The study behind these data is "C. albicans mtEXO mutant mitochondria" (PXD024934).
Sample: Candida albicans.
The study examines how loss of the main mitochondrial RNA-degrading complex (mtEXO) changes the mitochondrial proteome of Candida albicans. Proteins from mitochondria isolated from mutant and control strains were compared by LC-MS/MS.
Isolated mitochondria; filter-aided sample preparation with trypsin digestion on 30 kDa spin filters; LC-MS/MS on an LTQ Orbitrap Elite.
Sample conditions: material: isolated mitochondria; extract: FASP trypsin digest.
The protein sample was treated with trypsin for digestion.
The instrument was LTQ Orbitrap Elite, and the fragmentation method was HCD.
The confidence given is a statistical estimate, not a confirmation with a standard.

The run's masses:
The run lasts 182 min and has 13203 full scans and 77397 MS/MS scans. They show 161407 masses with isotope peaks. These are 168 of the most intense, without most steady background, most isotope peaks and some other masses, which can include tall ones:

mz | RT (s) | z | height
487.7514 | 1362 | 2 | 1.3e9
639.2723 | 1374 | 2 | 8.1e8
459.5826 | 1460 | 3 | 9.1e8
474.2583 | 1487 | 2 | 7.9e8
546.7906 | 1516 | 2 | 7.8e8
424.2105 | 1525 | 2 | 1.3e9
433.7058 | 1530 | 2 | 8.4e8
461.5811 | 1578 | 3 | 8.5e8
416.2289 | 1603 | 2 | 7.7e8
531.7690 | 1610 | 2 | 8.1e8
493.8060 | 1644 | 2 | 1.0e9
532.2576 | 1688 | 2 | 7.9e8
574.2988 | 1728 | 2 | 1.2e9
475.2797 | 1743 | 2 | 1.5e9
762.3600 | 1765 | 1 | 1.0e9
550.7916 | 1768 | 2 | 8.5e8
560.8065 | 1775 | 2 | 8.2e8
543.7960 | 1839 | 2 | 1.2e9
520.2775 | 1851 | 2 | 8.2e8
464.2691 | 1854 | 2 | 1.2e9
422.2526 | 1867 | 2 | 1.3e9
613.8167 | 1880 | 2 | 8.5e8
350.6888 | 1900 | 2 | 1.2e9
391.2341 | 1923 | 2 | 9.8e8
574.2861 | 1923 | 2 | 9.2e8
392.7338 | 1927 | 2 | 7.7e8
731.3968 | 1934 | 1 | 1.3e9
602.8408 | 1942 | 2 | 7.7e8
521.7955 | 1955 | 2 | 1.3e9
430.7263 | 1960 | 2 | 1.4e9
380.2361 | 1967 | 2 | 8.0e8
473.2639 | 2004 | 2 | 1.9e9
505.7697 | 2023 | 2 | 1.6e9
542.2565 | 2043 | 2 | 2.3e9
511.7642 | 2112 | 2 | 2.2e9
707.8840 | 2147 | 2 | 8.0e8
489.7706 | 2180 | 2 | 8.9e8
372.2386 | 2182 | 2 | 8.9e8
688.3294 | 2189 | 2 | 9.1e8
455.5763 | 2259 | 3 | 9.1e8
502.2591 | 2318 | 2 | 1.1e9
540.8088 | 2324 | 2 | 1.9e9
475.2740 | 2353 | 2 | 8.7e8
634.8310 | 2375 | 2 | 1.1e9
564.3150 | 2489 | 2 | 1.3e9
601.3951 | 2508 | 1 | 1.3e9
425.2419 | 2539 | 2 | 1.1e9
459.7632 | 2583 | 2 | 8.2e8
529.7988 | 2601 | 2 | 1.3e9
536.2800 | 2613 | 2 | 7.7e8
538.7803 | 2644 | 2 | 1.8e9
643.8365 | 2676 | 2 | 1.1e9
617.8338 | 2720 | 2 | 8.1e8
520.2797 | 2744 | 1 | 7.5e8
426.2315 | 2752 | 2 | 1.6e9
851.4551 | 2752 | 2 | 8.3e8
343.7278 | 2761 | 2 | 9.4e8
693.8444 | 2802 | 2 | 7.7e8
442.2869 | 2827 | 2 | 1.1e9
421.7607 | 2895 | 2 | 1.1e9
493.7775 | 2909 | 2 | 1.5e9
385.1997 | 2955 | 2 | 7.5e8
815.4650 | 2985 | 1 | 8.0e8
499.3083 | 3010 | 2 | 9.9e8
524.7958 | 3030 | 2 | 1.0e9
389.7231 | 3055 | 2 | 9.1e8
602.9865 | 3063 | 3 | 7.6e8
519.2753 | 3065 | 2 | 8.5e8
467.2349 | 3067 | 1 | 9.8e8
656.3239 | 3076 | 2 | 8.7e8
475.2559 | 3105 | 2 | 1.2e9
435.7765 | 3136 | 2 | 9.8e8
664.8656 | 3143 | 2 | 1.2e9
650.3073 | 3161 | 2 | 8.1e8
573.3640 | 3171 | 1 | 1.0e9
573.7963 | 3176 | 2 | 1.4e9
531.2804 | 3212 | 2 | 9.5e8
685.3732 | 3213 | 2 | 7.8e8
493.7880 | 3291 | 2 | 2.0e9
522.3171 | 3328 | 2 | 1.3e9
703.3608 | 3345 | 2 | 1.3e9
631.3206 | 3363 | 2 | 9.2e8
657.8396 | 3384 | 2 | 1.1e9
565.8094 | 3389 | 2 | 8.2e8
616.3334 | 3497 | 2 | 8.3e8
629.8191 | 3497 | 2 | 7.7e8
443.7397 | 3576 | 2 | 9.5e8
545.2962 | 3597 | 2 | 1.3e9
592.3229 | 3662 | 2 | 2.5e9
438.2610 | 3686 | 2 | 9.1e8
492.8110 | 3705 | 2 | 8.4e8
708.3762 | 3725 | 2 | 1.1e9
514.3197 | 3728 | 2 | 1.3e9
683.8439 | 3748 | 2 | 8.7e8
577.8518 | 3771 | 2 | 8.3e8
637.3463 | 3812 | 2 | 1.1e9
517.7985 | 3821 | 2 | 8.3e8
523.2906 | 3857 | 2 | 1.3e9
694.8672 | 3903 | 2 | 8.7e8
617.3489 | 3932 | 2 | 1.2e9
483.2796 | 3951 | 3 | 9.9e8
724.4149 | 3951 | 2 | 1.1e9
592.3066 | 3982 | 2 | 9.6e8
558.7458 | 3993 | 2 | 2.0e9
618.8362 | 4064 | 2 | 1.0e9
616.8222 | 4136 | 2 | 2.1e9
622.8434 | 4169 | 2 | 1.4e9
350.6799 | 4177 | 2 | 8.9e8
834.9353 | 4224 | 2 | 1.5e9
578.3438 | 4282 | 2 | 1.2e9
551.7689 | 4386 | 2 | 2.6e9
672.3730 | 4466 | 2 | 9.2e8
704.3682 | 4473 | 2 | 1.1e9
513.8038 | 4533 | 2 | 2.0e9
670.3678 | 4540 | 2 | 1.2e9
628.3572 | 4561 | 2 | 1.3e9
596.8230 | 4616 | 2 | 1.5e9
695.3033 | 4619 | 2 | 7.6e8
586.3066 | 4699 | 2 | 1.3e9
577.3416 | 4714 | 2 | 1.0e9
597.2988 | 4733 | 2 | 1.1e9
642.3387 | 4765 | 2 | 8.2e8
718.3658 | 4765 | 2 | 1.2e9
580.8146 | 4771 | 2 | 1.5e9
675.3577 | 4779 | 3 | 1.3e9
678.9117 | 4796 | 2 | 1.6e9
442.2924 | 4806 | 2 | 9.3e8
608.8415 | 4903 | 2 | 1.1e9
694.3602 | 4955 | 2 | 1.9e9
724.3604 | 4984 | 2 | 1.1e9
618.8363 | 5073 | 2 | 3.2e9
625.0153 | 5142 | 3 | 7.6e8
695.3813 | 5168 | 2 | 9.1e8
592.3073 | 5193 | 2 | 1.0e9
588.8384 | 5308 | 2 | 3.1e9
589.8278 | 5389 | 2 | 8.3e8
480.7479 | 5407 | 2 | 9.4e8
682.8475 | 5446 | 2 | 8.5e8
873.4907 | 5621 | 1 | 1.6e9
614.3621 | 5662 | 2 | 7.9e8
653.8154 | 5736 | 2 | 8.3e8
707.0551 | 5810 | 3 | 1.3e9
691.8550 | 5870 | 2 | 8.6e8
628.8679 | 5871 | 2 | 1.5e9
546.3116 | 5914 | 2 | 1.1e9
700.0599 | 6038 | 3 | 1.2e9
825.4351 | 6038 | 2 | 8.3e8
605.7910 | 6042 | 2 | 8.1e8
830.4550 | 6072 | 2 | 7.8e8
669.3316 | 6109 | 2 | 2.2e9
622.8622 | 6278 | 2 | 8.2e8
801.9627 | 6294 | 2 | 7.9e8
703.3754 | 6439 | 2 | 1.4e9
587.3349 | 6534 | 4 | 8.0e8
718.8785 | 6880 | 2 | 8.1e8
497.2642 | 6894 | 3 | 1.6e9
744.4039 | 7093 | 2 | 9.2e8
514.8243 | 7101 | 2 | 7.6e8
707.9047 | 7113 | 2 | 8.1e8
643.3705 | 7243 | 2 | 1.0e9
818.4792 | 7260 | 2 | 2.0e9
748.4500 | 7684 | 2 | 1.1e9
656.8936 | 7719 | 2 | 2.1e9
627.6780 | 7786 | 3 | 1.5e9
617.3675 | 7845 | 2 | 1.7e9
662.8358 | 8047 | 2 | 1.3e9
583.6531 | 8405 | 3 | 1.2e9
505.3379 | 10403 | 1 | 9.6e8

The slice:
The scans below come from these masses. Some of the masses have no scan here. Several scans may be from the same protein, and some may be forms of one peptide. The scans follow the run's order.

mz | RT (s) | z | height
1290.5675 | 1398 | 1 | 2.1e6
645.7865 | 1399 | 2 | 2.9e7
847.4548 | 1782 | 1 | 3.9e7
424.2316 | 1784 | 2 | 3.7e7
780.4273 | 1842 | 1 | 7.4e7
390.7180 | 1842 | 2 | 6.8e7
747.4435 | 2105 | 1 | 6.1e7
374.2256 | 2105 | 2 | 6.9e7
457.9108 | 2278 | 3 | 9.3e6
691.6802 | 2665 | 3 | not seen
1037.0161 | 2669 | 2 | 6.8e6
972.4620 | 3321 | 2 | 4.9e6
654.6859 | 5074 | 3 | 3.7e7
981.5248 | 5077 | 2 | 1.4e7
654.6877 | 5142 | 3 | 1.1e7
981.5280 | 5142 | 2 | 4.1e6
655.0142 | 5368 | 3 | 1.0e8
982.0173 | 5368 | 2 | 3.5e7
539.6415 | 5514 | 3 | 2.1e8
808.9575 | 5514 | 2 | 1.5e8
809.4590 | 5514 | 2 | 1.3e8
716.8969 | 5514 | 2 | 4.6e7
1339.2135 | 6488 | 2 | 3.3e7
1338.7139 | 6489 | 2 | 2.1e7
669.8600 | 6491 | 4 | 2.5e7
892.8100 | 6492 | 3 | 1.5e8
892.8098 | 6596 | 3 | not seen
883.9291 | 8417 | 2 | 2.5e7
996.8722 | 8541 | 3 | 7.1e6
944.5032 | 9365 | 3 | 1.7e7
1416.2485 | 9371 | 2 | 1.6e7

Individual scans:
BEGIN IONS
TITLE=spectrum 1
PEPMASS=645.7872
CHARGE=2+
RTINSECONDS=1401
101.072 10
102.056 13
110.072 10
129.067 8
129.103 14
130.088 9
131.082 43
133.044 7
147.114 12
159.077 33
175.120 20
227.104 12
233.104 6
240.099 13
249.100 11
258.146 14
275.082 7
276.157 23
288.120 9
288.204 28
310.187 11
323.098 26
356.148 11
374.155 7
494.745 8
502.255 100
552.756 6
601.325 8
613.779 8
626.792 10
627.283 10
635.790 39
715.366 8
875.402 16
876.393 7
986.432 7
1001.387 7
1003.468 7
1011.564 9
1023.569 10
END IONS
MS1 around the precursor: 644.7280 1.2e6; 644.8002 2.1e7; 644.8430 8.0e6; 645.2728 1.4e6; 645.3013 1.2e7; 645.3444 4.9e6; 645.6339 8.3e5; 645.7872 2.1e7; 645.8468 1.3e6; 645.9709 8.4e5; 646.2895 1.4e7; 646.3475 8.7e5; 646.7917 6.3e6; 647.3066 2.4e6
Putative peptide: SAEQC[+57.0215]NVPEEK
Reliability: confident
Protein: acetyl-CoA C-acyltransferase (POT1, A0A1D8PRL6)
Peak labels:
* 101.072 = imm Q
* 102.056 = imm E
* 129.103 = y1-H2O
* 130.088 = y1-NH3
* 131.082 = a2
* 133.044 = imm C(cam)
* 147.114 = y1
* 159.077 = b2
* 227.104 = internal-PE
* 258.146 = y2-H2O
* 275.082 = internal-C[+57.0215]N
* 276.157 = y2
* 288.120 = b3
* 356.148 = internal-PEE
* 502.255 = y4
* 601.325 = y5
* 715.366 = y6
* 875.402 = y7
* 986.432 = y8-NH3

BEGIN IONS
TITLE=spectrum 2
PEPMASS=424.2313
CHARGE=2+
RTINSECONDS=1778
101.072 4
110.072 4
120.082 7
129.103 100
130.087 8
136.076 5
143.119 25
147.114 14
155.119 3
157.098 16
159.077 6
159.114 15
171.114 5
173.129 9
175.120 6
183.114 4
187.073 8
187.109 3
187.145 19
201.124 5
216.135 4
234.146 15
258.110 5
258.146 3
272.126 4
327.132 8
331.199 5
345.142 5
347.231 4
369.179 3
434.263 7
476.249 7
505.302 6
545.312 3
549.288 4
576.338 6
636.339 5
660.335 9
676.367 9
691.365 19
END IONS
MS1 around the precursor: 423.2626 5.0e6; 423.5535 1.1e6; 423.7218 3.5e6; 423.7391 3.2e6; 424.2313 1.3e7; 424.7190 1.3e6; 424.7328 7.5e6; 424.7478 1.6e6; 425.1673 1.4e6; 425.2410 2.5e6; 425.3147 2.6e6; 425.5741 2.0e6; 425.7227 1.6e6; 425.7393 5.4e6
Putative peptide: GVDAASLSK
Reliability: confident
Protein: acetyl-CoA C-acyltransferase (POT1, A0A1D8PRL6)
Peak labels:
* 129.103 = a2
* 130.087 = y1-NH3
* 147.114 = y1
* 157.098 = b2
* 159.077 = internal-AS
* 173.129 = internal-SL-CO
* 183.114 = internal-SL-H2O
* 187.073 = internal-DA
* 201.124 = internal-SL
* 216.135 = y2-H2O
* 234.146 = y2
* 258.110 = internal-DAA
* 272.126 = b3
* 345.142 = internal-DAAS
* 347.231 = y3
* 434.263 = y4
* 505.302 = y5
* 576.338 = y6
* 691.365 = y7

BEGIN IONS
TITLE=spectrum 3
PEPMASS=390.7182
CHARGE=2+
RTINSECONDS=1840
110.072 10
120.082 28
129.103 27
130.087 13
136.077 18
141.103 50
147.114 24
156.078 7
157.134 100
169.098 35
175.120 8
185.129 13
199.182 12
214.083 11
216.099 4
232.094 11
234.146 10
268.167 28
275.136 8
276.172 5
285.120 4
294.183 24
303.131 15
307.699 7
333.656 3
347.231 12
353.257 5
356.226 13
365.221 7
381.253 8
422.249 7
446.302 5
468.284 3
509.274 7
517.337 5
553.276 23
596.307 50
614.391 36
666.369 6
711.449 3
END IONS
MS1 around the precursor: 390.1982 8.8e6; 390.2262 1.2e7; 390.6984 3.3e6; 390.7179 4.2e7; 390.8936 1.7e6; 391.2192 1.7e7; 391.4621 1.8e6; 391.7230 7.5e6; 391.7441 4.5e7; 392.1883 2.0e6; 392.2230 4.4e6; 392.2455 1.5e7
Putative peptide: AISSGAFK
Reliability: confident
Protein: acetyl-CoA C-acyltransferase (POT1, A0A1D8PRL6)
Peak labels:
* 120.082 = imm F
* 129.103 = y1-H2O
* 130.087 = y1-NH3
* 147.114 = y1
* 157.134 = a2
* 185.129 = b2
* 214.083 = internal-SSG-H2O
* 216.099 = internal-SGA
* 232.094 = internal-SSG
* 276.172 = y2-H2O
* 294.183 = y2
* 303.131 = internal-SSGA
* 365.221 = y3
* 509.274 = y5
* 596.307 = y6

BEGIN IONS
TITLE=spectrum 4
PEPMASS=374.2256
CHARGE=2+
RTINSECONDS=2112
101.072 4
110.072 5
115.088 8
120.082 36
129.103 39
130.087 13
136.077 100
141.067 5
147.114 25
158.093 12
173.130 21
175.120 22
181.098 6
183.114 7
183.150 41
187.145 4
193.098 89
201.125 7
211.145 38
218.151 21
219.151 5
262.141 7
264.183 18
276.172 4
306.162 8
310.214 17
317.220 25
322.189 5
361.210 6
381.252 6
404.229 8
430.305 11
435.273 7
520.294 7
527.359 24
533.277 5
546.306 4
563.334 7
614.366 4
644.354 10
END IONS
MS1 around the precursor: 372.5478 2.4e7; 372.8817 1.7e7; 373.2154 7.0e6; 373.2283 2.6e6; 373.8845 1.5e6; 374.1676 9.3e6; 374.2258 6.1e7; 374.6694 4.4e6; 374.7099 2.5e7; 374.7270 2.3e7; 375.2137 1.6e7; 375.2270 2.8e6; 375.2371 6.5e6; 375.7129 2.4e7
Putative peptide: GYPIVAK
Reliability: probable
Protein: acetyl-CoA C-acyltransferase (POT1, A0A1D8PRL6)
Peak labels:
* 129.103 = y1-H2O
* 130.087 = y1-NH3
* 136.077 = imm Y
* 147.114 = y1
* 183.150 = internal-PI-CO
* 193.098 = a2
* 201.125 = y2-NH3
* 211.145 = internal-PI
* 218.151 = y2
* 264.183 = y5++
* 310.214 = internal-PIV
* 317.220 = y3
* 381.252 = internal-PIVA
* 430.305 = y4
* 527.359 = y5

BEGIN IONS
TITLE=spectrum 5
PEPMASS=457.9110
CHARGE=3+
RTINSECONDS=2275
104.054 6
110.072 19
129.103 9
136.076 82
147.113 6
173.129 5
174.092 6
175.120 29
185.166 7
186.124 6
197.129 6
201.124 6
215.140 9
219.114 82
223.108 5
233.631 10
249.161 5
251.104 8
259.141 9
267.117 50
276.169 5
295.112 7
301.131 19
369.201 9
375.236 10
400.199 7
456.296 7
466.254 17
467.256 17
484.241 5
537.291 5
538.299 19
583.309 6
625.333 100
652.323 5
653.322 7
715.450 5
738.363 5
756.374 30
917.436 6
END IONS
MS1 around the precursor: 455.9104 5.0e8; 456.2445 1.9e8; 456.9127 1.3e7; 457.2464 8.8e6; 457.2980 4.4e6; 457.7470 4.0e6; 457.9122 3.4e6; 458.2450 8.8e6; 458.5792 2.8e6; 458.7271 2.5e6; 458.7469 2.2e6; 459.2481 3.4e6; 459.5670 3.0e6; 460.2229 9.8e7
Putative peptide: EIIVDTDEGPRK
Reliability: possible
Protein: acetyl-CoA C-acyltransferase (POT1, A0A1D8PRL6), if the peptide is right
Peak labels:
* 129.103 = y1-H2O
* 147.113 = y1
* 215.140 = a2
* 917.436 = y8

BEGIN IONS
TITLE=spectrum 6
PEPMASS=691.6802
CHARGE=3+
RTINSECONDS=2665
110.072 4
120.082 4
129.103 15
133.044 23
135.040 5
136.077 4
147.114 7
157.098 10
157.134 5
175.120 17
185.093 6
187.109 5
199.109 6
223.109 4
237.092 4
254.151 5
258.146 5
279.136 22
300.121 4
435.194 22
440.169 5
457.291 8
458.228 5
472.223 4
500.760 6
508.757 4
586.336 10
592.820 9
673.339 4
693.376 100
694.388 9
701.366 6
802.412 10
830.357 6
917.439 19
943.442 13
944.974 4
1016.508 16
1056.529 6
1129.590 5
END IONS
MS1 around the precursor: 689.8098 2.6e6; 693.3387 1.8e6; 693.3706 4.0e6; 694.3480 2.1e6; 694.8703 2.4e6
Putative peptide: SPDGSEKEIIVDTDEGPRK with an M+1 precursor
Reliability: confident
Protein: acetyl-CoA C-acyltransferase (POT1, A0A1D8PRL6)
Peak labels:
* 129.103 = y1-H2O
* 147.114 = y1
* 157.098 = a2
* 185.093 = b2
* 300.121 = b3
* 457.291 = y4
* 472.223 = b9++
* 508.757 = y9++
* 586.336 = y5
* 701.366 = y6
* 802.412 = y7
* 830.357 = b8
* 917.439 = y8
* 943.442 = b9
* 1016.508 = y9
* 1056.529 = b10
* 1129.590 = y10

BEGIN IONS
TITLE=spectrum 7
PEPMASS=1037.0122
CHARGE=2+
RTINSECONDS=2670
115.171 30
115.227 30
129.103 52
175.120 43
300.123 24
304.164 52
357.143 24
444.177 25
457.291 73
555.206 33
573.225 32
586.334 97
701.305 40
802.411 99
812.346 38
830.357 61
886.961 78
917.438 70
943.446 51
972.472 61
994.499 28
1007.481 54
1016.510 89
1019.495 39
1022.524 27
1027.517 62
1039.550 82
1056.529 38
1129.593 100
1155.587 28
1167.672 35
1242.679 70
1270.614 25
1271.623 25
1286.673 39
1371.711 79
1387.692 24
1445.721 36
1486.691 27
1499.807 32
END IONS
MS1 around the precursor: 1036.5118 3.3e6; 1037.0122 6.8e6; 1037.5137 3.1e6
Putative peptide: SPDGSEKEIIVDTDEGPRK with an M+1 precursor
Reliability: confident
Protein: acetyl-CoA C-acyltransferase (POT1, A0A1D8PRL6)
Peak labels:
* 129.103 = y1-H2O
* 300.123 = b3
* 357.143 = b4
* 444.177 = b5
* 457.291 = y4
* 555.206 = b6-H2O
* 573.225 = b6
* 586.334 = y5
* 701.305 = b7
* 802.411 = y7
* 812.346 = b8-H2O
* 830.357 = b8
* 886.961 = y16++
* 917.438 = y8
* 943.446 = b9
* 1016.510 = y9
* 1027.517 = precursor-H2O++
* 1056.529 = b10
* 1129.593 = y10
* 1155.587 = b11
* 1242.679 = y11
* 1270.614 = b12
* 1271.623 = b12 13C
* 1371.711 = y12
* 1486.691 = b14
* 1499.807 = y13

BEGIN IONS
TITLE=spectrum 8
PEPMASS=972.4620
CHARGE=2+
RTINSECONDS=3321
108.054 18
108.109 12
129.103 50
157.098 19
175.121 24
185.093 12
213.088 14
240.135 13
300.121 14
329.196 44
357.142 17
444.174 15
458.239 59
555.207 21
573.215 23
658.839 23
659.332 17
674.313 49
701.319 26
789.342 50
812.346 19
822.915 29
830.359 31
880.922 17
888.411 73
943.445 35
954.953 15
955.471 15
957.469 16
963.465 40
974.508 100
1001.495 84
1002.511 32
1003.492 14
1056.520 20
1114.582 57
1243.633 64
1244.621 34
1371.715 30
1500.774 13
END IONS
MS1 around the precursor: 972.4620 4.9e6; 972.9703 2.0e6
Putative peptide: SPDGSEKEIIVDTDEGPR
Reliability: probable
Protein: acetyl-CoA C-acyltransferase (POT1, A0A1D8PRL6)
Peak labels:
* 157.098 = a2
* 175.121 = y1
* 185.093 = b2
* 213.088 = internal-PD
* 300.121 = b3
* 329.196 = y3
* 357.142 = b4
* 444.174 = b5
* 458.239 = y4
* 555.207 = b6-H2O
* 573.215 = b6
* 674.313 = y6
* 701.319 = b7
* 789.342 = y7
* 812.346 = b8-H2O
* 822.915 = y15++
* 830.359 = b8
* 888.411 = y8
* 943.445 = b9
* 963.465 = precursor-H2O++
* 1001.495 = y9
* 1056.520 = b10
* 1114.582 = y10
* 1243.633 = y11
* 1371.715 = y12
* 1500.774 = y13

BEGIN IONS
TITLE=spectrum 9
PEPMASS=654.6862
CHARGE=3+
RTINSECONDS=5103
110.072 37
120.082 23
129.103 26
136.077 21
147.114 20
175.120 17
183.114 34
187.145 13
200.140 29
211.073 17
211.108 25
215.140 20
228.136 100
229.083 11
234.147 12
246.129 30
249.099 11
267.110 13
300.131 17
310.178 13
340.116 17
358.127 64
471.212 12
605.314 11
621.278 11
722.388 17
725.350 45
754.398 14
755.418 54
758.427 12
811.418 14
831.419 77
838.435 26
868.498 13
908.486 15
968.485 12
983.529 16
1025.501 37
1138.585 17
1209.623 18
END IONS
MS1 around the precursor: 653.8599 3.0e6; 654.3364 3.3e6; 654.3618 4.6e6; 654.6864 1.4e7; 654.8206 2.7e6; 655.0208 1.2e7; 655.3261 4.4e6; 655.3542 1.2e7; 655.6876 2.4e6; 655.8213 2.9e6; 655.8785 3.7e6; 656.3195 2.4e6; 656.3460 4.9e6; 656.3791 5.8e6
Putative peptide: LNINGGAIALGHPLGC[+57.0215]TGAR
Reliability: confident
Protein: acetyl-CoA C-acyltransferase (POT1, A0A1D8PRL6)
Peak labels:
* 110.072 = imm H
* 175.120 = y1
* 200.140 = a2
* 211.108 = b2-NH3
* 228.136 = b2
* 300.131 = internal-NGGA
* 605.314 = y12++
* 621.278 = y6
* 754.398 = y16++
* 811.418 = y17++
* 831.419 = y8
* 968.485 = y9
* 1025.501 = y10
* 1138.585 = y11
* 1209.623 = y12

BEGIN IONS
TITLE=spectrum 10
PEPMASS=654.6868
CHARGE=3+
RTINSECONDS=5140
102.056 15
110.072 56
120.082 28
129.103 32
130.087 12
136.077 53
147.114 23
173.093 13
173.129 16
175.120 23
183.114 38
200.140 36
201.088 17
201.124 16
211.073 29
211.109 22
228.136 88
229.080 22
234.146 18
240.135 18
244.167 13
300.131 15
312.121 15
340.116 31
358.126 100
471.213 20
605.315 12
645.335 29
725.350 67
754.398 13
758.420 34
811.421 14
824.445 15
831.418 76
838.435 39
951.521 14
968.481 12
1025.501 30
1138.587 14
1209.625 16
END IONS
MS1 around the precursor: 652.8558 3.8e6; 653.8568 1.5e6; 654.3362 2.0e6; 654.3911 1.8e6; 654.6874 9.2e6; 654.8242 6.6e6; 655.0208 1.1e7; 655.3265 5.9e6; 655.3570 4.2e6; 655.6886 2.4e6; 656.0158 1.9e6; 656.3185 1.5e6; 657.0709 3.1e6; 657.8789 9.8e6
The same precursor as scan 9. The peaks in common include scan 9's y8, y9, y10, y11, y12, y12++, y16++ and y17++.
Putative peptide: LNINGGAIALGHPLGC[+57.0215]TGAR
Reliability: probable
Protein: acetyl-CoA C-acyltransferase (POT1, A0A1D8PRL6)
Peak labels:
* 110.072 = imm H
* 175.120 = y1
* 200.140 = a2
* 211.109 = b2-NH3
* 228.136 = b2
* 300.131 = internal-NGGA
* 605.315 = y12++
* 754.398 = y16++
* 811.421 = y17++
* 831.418 = y8
* 968.481 = y9
* 1025.501 = y10
* 1138.587 = y11
* 1209.625 = y12

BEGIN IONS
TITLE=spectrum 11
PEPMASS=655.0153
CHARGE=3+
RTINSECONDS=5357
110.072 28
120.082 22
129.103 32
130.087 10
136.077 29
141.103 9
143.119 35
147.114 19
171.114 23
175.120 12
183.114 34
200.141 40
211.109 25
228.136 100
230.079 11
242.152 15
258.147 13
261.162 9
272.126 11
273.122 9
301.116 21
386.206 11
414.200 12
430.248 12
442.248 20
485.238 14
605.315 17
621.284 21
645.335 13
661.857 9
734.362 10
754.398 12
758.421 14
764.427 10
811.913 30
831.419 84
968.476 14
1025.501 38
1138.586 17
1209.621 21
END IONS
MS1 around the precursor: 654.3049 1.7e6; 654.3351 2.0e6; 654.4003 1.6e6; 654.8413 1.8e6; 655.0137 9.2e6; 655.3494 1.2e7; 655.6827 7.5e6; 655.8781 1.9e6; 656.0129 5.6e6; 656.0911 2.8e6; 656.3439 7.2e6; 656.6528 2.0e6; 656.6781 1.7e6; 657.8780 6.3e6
Compared with scan 10, the neutral mass is about 0.99 Da heavier. The peaks in common include that scan's y1, y8, y9, y10, y11, y12, y12++ and y16++. Shifted by that mass, divided by the ion's charge: scan 10's y17++ to 811.913.
Putative peptide: LNIN[+0.9840]GGAIALGHPLGC[+57.0215]TGAR
Reliability: confident
Protein: acetyl-CoA C-acyltransferase (POT1, A0A1D8PRL6)
Peak labels:
* 110.072 = imm H
* 143.119 = internal-LG-CO
* 171.114 = internal-LG
* 175.120 = y1
* 200.141 = a2
* 211.109 = b2-NH3
* 228.136 = b2
* 230.079 = internal-N[+0.9840]GG
* 242.152 = internal-GAI
* 301.116 = internal-N[+0.9840]GGA
* 605.315 = y12++
* 621.284 = y6
* 661.857 = y13++
* 734.362 = y7
* 754.398 = y16++
* 811.913 = y17++
* 831.419 = y8
* 968.476 = y9
* 1025.501 = y10
* 1138.586 = y11
* 1209.621 = y12

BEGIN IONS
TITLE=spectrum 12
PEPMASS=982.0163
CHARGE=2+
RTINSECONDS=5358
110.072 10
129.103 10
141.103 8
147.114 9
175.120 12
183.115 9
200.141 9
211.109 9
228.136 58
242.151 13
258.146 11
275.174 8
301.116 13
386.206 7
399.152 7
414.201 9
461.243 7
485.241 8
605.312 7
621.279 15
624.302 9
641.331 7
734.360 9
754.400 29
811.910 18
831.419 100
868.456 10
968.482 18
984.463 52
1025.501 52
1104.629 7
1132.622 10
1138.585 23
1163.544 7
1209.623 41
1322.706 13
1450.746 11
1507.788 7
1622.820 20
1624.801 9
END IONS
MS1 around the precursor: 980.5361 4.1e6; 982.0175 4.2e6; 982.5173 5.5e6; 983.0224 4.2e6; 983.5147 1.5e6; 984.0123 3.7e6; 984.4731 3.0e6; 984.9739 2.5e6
Same neutral mass as scan 11, at another charge and at about the same time. The peaks in common include that scan's y7, y8, y9, y10, y11, y12, y12++ and y17++.
Putative peptide: LNIN[+0.9840]GGAIALGHPLGC[+57.0215]TGAR
Reliability: confident
Protein: acetyl-CoA C-acyltransferase (POT1, A0A1D8PRL6)
Peak labels:
* 110.072 = imm H
* 175.120 = y1
* 200.141 = a2
* 211.109 = b2-NH3
* 228.136 = b2
* 242.151 = internal-GAI
* 301.116 = internal-N[+0.9840]GGA
* 605.312 = y12++
* 621.279 = y6
* 624.302 = b7-NH3
* 641.331 = b7
* 734.360 = y7
* 811.910 = y17++
* 831.419 = y8
* 868.456 = y18++
* 968.482 = y9
* 1025.501 = y10
* 1104.629 = a12
* 1132.622 = b12
* 1138.585 = y11
* 1209.623 = y12
* 1322.706 = y13
* 1450.746 = y15
* 1507.788 = y16
* 1622.820 = y17

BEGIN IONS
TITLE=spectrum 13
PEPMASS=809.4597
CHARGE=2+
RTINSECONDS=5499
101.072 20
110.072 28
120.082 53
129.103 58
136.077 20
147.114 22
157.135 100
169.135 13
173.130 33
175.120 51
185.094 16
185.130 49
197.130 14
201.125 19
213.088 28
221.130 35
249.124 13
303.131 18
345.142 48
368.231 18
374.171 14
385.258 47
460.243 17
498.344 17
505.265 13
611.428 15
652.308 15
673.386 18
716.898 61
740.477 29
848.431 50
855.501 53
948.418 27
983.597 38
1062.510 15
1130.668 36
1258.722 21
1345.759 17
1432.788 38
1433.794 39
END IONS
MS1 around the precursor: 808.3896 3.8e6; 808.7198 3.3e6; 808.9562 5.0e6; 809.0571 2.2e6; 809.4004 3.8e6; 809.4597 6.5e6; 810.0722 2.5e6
Putative peptide: AISSGAFKDEILPIR with an M+1 precursor
Reliability: confident
Protein: acetyl-CoA C-acyltransferase (POT1, A0A1D8PRL6)
Peak labels:
* 120.082 = imm F
* 157.135 = a2
* 173.130 = internal-IS-CO
* 175.120 = y1
* 185.130 = b2
* 201.125 = internal-IS
* 303.131 = internal-SSGA
* 368.231 = y3-NH3
* 385.258 = y3
* 498.344 = y4
* 611.428 = y5
* 673.386 = y12++
* 716.898 = y13++
* 740.477 = y6
* 855.501 = y7
* 983.597 = y8
* 1130.668 = y9
* 1258.722 = y11
* 1345.759 = y12
* 1432.788 = y13
* 1433.794 = y13 13C

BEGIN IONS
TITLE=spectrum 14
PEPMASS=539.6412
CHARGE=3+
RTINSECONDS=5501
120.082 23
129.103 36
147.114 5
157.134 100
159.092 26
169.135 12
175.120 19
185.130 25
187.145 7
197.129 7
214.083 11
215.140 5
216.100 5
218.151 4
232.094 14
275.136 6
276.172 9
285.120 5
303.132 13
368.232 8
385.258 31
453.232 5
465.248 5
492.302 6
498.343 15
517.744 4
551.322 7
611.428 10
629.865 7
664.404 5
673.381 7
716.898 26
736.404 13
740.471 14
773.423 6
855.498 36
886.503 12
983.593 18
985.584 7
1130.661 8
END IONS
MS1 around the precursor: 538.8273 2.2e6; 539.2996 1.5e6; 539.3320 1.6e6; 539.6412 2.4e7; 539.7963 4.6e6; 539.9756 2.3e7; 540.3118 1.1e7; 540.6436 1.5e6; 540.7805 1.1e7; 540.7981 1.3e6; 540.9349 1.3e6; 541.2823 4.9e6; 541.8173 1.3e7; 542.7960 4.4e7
Compared with scan 3, this peptide measures about 836.48 Da heavier. The peaks in common include that scan's b2. Shifted by that mass: that scan's y1 to 983.593 (y8 here), y2 to 1130.661 (y9 here).
Putative peptide: AISSGAFKDEILPIR
Reliability: confident
Protein: acetyl-CoA C-acyltransferase (POT1, A0A1D8PRL6)
Peak labels:
* 120.082 = imm F
* 157.134 = a2
* 175.120 = y1
* 185.130 = b2
* 214.083 = internal-SSG-H2O
* 216.100 = internal-SGA
* 232.094 = internal-SSG
* 276.172 = internal-FK
* 303.132 = internal-SSGA
* 368.232 = y3-NH3
* 385.258 = y3
* 492.302 = y8++
* 498.343 = y4
* 611.428 = y5
* 629.865 = y11++
* 673.381 = y12++
* 716.898 = y13++
* 740.471 = y6
* 855.498 = y7
* 983.593 = y8
* 1130.661 = y9

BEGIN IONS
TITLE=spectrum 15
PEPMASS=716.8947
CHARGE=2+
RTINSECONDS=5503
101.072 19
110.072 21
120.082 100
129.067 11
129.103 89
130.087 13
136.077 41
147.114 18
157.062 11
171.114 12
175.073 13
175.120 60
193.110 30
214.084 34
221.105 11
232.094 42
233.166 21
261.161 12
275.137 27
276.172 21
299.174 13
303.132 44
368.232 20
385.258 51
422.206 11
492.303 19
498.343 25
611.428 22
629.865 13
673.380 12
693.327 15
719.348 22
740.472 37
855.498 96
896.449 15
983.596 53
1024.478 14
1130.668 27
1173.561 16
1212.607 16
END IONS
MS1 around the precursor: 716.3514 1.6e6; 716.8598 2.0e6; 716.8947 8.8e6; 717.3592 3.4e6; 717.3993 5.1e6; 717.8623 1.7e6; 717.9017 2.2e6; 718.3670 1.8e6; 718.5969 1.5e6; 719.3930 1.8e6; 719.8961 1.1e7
Relative to scan 14, the neutral mass is about 184.13 Da lighter. The two peak together, so the shorter may have broken off the longer in the ion source. Shared peaks include scan 14's y5, y6, y7, y8, y8++, y9, y11++ and y12++.
Putative peptide: SSGAFKDEILPIR
Reliability: confident
Protein: acetyl-CoA C-acyltransferase (POT1, A0A1D8PRL6)
Peak labels:
* 101.072 = internal-GA-CO
* 120.082 = imm F
* 129.067 = internal-GA
* 157.062 = b2-H2O
* 175.073 = b2
* 175.120 = y1
* 214.084 = b3-H2O
* 232.094 = b3
* 275.137 = a4
* 276.172 = internal-FK
* 303.132 = b4
* 368.232 = y3-NH3
* 385.258 = y3
* 492.303 = y8++
* 498.343 = y4
* 611.428 = y5
* 629.865 = y11++
* 673.380 = y12++
* 693.327 = b7
* 740.472 = y6
* 855.498 = y7
* 983.596 = y8
* 1130.668 = y9

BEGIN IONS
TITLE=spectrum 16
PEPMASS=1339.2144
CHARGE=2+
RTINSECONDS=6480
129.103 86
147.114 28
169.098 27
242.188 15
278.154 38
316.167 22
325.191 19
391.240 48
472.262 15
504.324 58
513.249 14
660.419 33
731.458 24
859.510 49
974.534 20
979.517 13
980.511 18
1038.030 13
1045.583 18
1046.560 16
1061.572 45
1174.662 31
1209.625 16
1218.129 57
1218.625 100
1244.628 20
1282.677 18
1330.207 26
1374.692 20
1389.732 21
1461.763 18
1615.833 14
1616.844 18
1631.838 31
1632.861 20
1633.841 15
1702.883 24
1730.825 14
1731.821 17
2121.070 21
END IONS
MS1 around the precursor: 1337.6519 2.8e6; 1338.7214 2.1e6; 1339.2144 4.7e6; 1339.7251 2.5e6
Putative peptide: LKPAFGGTTTAGNASQISDGAAGVLLMK with an M+1 precursor
Reliability: confident
Protein: acetyl-CoA C-acyltransferase (POT1, A0A1D8PRL6)
Peak labels:
* 129.103 = y1-H2O
* 147.114 = y1
* 169.098 = internal-PA
* 242.188 = b2
* 278.154 = y2
* 316.167 = internal-PAF
* 391.240 = y3
* 504.324 = y4
* 660.419 = y6
* 731.458 = y7
* 859.510 = y9
* 974.534 = b10
* 1045.583 = b11
* 1061.572 = y11
* 1174.662 = y12
* 1209.625 = y26-NH3++
* 1218.129 = y26++
* 1218.625 = y26++ 13C
* 1330.207 = precursor-NH3++
* 1374.692 = b15
* 1389.732 = y14
* 1615.833 = b17
* 1616.844 = b17 13C
* 1631.838 = y17
* 1702.883 = b18

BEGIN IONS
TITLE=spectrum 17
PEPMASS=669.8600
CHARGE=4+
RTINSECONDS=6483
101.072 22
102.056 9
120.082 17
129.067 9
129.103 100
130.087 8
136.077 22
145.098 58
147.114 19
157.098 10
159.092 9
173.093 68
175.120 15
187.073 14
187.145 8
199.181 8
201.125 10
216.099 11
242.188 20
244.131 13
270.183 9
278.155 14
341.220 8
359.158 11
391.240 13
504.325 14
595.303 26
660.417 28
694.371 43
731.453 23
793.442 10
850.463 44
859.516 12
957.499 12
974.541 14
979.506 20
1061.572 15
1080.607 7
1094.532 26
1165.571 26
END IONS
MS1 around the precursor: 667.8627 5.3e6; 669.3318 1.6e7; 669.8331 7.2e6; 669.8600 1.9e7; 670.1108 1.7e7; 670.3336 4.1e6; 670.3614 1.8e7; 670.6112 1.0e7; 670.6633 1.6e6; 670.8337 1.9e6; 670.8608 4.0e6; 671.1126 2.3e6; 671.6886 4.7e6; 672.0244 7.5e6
Putative peptide: LKPAFGGTTTAGNASQISDGAAGVLLMK
Reliability: probable
Protein: acetyl-CoA C-acyltransferase (POT1, A0A1D8PRL6)
Peak labels:
* 101.072 = imm Q
* 120.082 = imm F
* 129.103 = y1-H2O
* 130.087 = y1-NH3
* 147.114 = y1
* 216.099 = internal-GGT
* 242.188 = b2
* 270.183 = internal-GVL
* 278.155 = y2
* 341.220 = internal-AGVL
* 391.240 = y3
* 504.325 = y4
* 660.417 = y6
* 731.453 = y7
* 859.516 = y9
* 974.541 = b10
* 1061.572 = y11
Probably mixed in: TAADEGVVSFWR, charge 2, m/z 669.33; its peaks: b2 173.093, y1 175.120, b3 244.131, b4 359.158, y4 595.303, y5 694.371, y6 793.442, y7 850.463, y8 979.506, y9 1094.532, y10 1165.571

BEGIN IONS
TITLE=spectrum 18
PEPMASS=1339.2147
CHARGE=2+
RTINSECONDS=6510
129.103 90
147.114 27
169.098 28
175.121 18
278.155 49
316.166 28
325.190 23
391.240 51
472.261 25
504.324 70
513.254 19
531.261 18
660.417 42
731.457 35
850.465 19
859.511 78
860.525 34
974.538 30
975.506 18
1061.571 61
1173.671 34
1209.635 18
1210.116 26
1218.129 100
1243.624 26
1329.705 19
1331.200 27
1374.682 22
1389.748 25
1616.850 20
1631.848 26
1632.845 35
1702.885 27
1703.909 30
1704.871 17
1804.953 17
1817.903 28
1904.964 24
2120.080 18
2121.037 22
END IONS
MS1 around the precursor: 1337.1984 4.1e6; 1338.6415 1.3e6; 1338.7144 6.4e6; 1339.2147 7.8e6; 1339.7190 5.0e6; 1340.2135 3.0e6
Putative peptide: LKPAFGGTTTAGNASQISDGAAGVLLMK with an M+1 precursor
Reliability: confident
Protein: acetyl-CoA C-acyltransferase (POT1, A0A1D8PRL6)
Peak labels:
* 129.103 = y1-H2O
* 147.114 = y1
* 169.098 = internal-PA
* 278.155 = y2
* 316.166 = internal-PAF
* 391.240 = y3
* 504.324 = y4
* 531.261 = internal-PAFGGT
* 660.417 = y6
* 731.457 = y7
* 859.511 = y9
* 974.538 = b10
* 1061.571 = y11
* 1218.129 = y26++
* 1329.705 = precursor-H2O++
* 1389.748 = y14
* 1631.848 = y17
* 1632.845 = y17 13C
* 1702.885 = b18
* 1817.903 = b19
* 1904.964 = y20
* 2120.080 = y23

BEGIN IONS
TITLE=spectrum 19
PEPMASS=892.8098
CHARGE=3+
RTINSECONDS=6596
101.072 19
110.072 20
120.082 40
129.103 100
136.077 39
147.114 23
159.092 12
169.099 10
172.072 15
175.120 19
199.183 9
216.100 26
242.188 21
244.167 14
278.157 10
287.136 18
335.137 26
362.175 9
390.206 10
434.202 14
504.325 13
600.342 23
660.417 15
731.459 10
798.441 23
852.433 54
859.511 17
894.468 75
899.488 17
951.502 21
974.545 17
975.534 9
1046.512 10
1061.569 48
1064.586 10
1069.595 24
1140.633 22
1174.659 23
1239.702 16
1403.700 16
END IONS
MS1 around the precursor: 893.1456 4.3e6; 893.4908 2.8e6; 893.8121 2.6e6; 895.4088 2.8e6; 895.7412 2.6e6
The same neutral mass as scan 17, at another charge, but 2 min later. The peaks in common include scan 17's b10, y1, y2, y4, y6, y7, y9 and y11.
Putative peptide: LKPAFGGTTTAGNASQISDGAAGVLLMK
Reliability: probable
Protein: acetyl-CoA C-acyltransferase (POT1, A0A1D8PRL6)
Peak labels:
* 101.072 = imm Q
* 120.082 = imm F
* 129.103 = y1-H2O
* 147.114 = y1
* 216.100 = internal-GGT
* 242.188 = b2
* 278.157 = y2
* 287.136 = internal-ASQ
* 504.325 = y4
* 660.417 = y6
* 731.459 = y7
* 859.511 = y9
* 974.545 = b10
* 1061.569 = y11
* 1174.659 = y12

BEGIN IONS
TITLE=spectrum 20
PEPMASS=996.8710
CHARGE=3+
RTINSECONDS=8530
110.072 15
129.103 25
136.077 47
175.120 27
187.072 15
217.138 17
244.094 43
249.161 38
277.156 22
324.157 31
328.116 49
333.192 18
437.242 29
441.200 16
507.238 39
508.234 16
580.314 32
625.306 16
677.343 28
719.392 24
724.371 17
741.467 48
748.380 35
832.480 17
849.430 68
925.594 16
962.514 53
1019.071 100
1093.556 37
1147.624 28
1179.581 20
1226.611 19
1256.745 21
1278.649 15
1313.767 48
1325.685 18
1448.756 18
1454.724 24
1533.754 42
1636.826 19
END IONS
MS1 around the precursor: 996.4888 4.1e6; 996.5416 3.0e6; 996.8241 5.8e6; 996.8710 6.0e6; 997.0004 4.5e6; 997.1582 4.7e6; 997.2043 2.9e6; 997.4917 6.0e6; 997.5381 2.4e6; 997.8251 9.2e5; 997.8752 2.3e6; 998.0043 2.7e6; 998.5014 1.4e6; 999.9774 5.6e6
Putative peptide: YIAC[+57.0215]STVGVPPEIMGVGPAYAIPEVLKR with an M+1 precursor
Reliability: probable
Protein: acetyl-CoA C-acyltransferase (POT1, A0A1D8PRL6)
Peak labels:
* 136.077 = imm Y
* 175.120 = y1
* 249.161 = a2
* 277.156 = b2
* 324.157 = internal-PPE
* 437.242 = internal-PPEI
* 625.306 = internal-PPEIMG
* 741.467 = y6
* 925.594 = y8
* 1019.071 = y19++
* 1256.745 = y11
* 1313.767 = y12

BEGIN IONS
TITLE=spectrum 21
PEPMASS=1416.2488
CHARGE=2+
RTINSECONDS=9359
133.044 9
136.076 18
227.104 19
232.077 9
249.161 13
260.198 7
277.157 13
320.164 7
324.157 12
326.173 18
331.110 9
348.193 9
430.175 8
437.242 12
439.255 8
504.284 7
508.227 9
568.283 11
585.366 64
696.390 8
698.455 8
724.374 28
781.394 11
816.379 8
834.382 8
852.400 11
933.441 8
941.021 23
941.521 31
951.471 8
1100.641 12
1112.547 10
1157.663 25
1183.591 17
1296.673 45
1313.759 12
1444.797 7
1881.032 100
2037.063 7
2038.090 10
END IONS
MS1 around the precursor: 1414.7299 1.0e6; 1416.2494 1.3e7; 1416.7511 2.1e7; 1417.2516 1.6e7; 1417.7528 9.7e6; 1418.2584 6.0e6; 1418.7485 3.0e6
Putative peptide: YIAC[+57.0215]STVGVPPEIMGVGPAYAIPEVLK
Reliability: probable
Protein: acetyl-CoA C-acyltransferase (POT1, A0A1D8PRL6)
Peak labels:
* 133.044 = imm C(cam)
* 136.076 = imm Y
* 227.104 = internal-PE
* 232.077 = internal-AC[+57.0215]
* 249.161 = a2
* 260.198 = y2
* 277.157 = b2
* 324.157 = internal-PPE
* 326.173 = internal-PEV
* 348.193 = b3
* 437.242 = internal-PPEI
* 508.227 = b4
* 568.283 = internal-PPEIM
* 585.366 = y5
* 698.455 = y6
* 834.382 = b8-H2O
* 852.400 = b8
* 941.021 = y18++
* 941.521 = y18++ 13C
* 951.471 = b9
* 1100.641 = y10
* 1157.663 = y11
* 1313.759 = y13
* 1444.797 = y14
* 1881.032 = y18

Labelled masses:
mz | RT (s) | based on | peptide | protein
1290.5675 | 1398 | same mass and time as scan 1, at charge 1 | SAEQC[+57.0215]NVPEEK | POT1
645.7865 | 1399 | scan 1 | SAEQC[+57.0215]NVPEEK | POT1
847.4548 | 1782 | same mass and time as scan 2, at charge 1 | GVDAASLSK | POT1
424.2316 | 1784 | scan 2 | GVDAASLSK | POT1
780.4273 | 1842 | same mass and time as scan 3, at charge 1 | AISSGAFK | POT1
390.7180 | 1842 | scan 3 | AISSGAFK | POT1
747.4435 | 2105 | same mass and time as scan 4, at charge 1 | GYPIVAK | POT1
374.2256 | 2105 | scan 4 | GYPIVAK | POT1
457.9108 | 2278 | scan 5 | EIIVDTDEGPRK (only a guess) | POT1, if the peptide is right
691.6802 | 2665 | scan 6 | SPDGSEKEIIVDTDEGPRK with an M+1 precursor | POT1
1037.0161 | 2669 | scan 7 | SPDGSEKEIIVDTDEGPRK with an M+1 precursor | POT1
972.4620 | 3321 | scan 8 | SPDGSEKEIIVDTDEGPR | POT1
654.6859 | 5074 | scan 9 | LNINGGAIALGHPLGC[+57.0215]TGAR | POT1
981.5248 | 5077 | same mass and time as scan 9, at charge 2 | LNINGGAIALGHPLGC[+57.0215]TGAR | POT1
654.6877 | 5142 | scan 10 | LNINGGAIALGHPLGC[+57.0215]TGAR | POT1
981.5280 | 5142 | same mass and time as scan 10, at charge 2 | LNINGGAIALGHPLGC[+57.0215]TGAR | POT1
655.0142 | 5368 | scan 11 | LNIN[+0.9840]GGAIALGHPLGC[+57.0215]TGAR | POT1
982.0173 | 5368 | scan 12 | LNIN[+0.9840]GGAIALGHPLGC[+57.0215]TGAR | POT1
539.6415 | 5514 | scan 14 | AISSGAFKDEILPIR | POT1
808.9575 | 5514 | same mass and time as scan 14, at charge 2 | AISSGAFKDEILPIR | POT1
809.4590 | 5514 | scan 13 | AISSGAFKDEILPIR with an M+1 precursor | POT1
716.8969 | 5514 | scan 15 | SSGAFKDEILPIR | POT1
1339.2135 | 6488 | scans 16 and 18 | LKPAFGGTTTAGNASQISDGAAGVLLMK with an M+1 precursor | POT1
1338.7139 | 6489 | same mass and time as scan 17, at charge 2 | LKPAFGGTTTAGNASQISDGAAGVLLMK | POT1
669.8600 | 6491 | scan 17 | LKPAFGGTTTAGNASQISDGAAGVLLMK | POT1
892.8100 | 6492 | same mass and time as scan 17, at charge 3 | LKPAFGGTTTAGNASQISDGAAGVLLMK | POT1
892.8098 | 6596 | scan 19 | LKPAFGGTTTAGNASQISDGAAGVLLMK | POT1
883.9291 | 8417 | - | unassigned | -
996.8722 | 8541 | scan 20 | YIAC[+57.0215]STVGVPPEIMGVGPAYAIPEVLKR with an M+1 precursor | POT1
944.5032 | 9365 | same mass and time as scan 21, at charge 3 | YIAC[+57.0215]STVGVPPEIMGVGPAYAIPEVLK | POT1
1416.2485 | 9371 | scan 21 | YIAC[+57.0215]STVGVPPEIMGVGPAYAIPEVLK | POT1

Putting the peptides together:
- Scans 1, 2, 3, 4, 6, 7, 8, 9, 10, 11, 12, 13, 14, 15, 16, 17, 18, 19, 20 and 21: 12 peptides of acetyl-CoA C-acyltransferase (POT1, A0A1D8PRL6). These scans cover residues 204-218, 223-278, 286-320 and 344-374 of its 408 residues. Scan 5 may belong here too.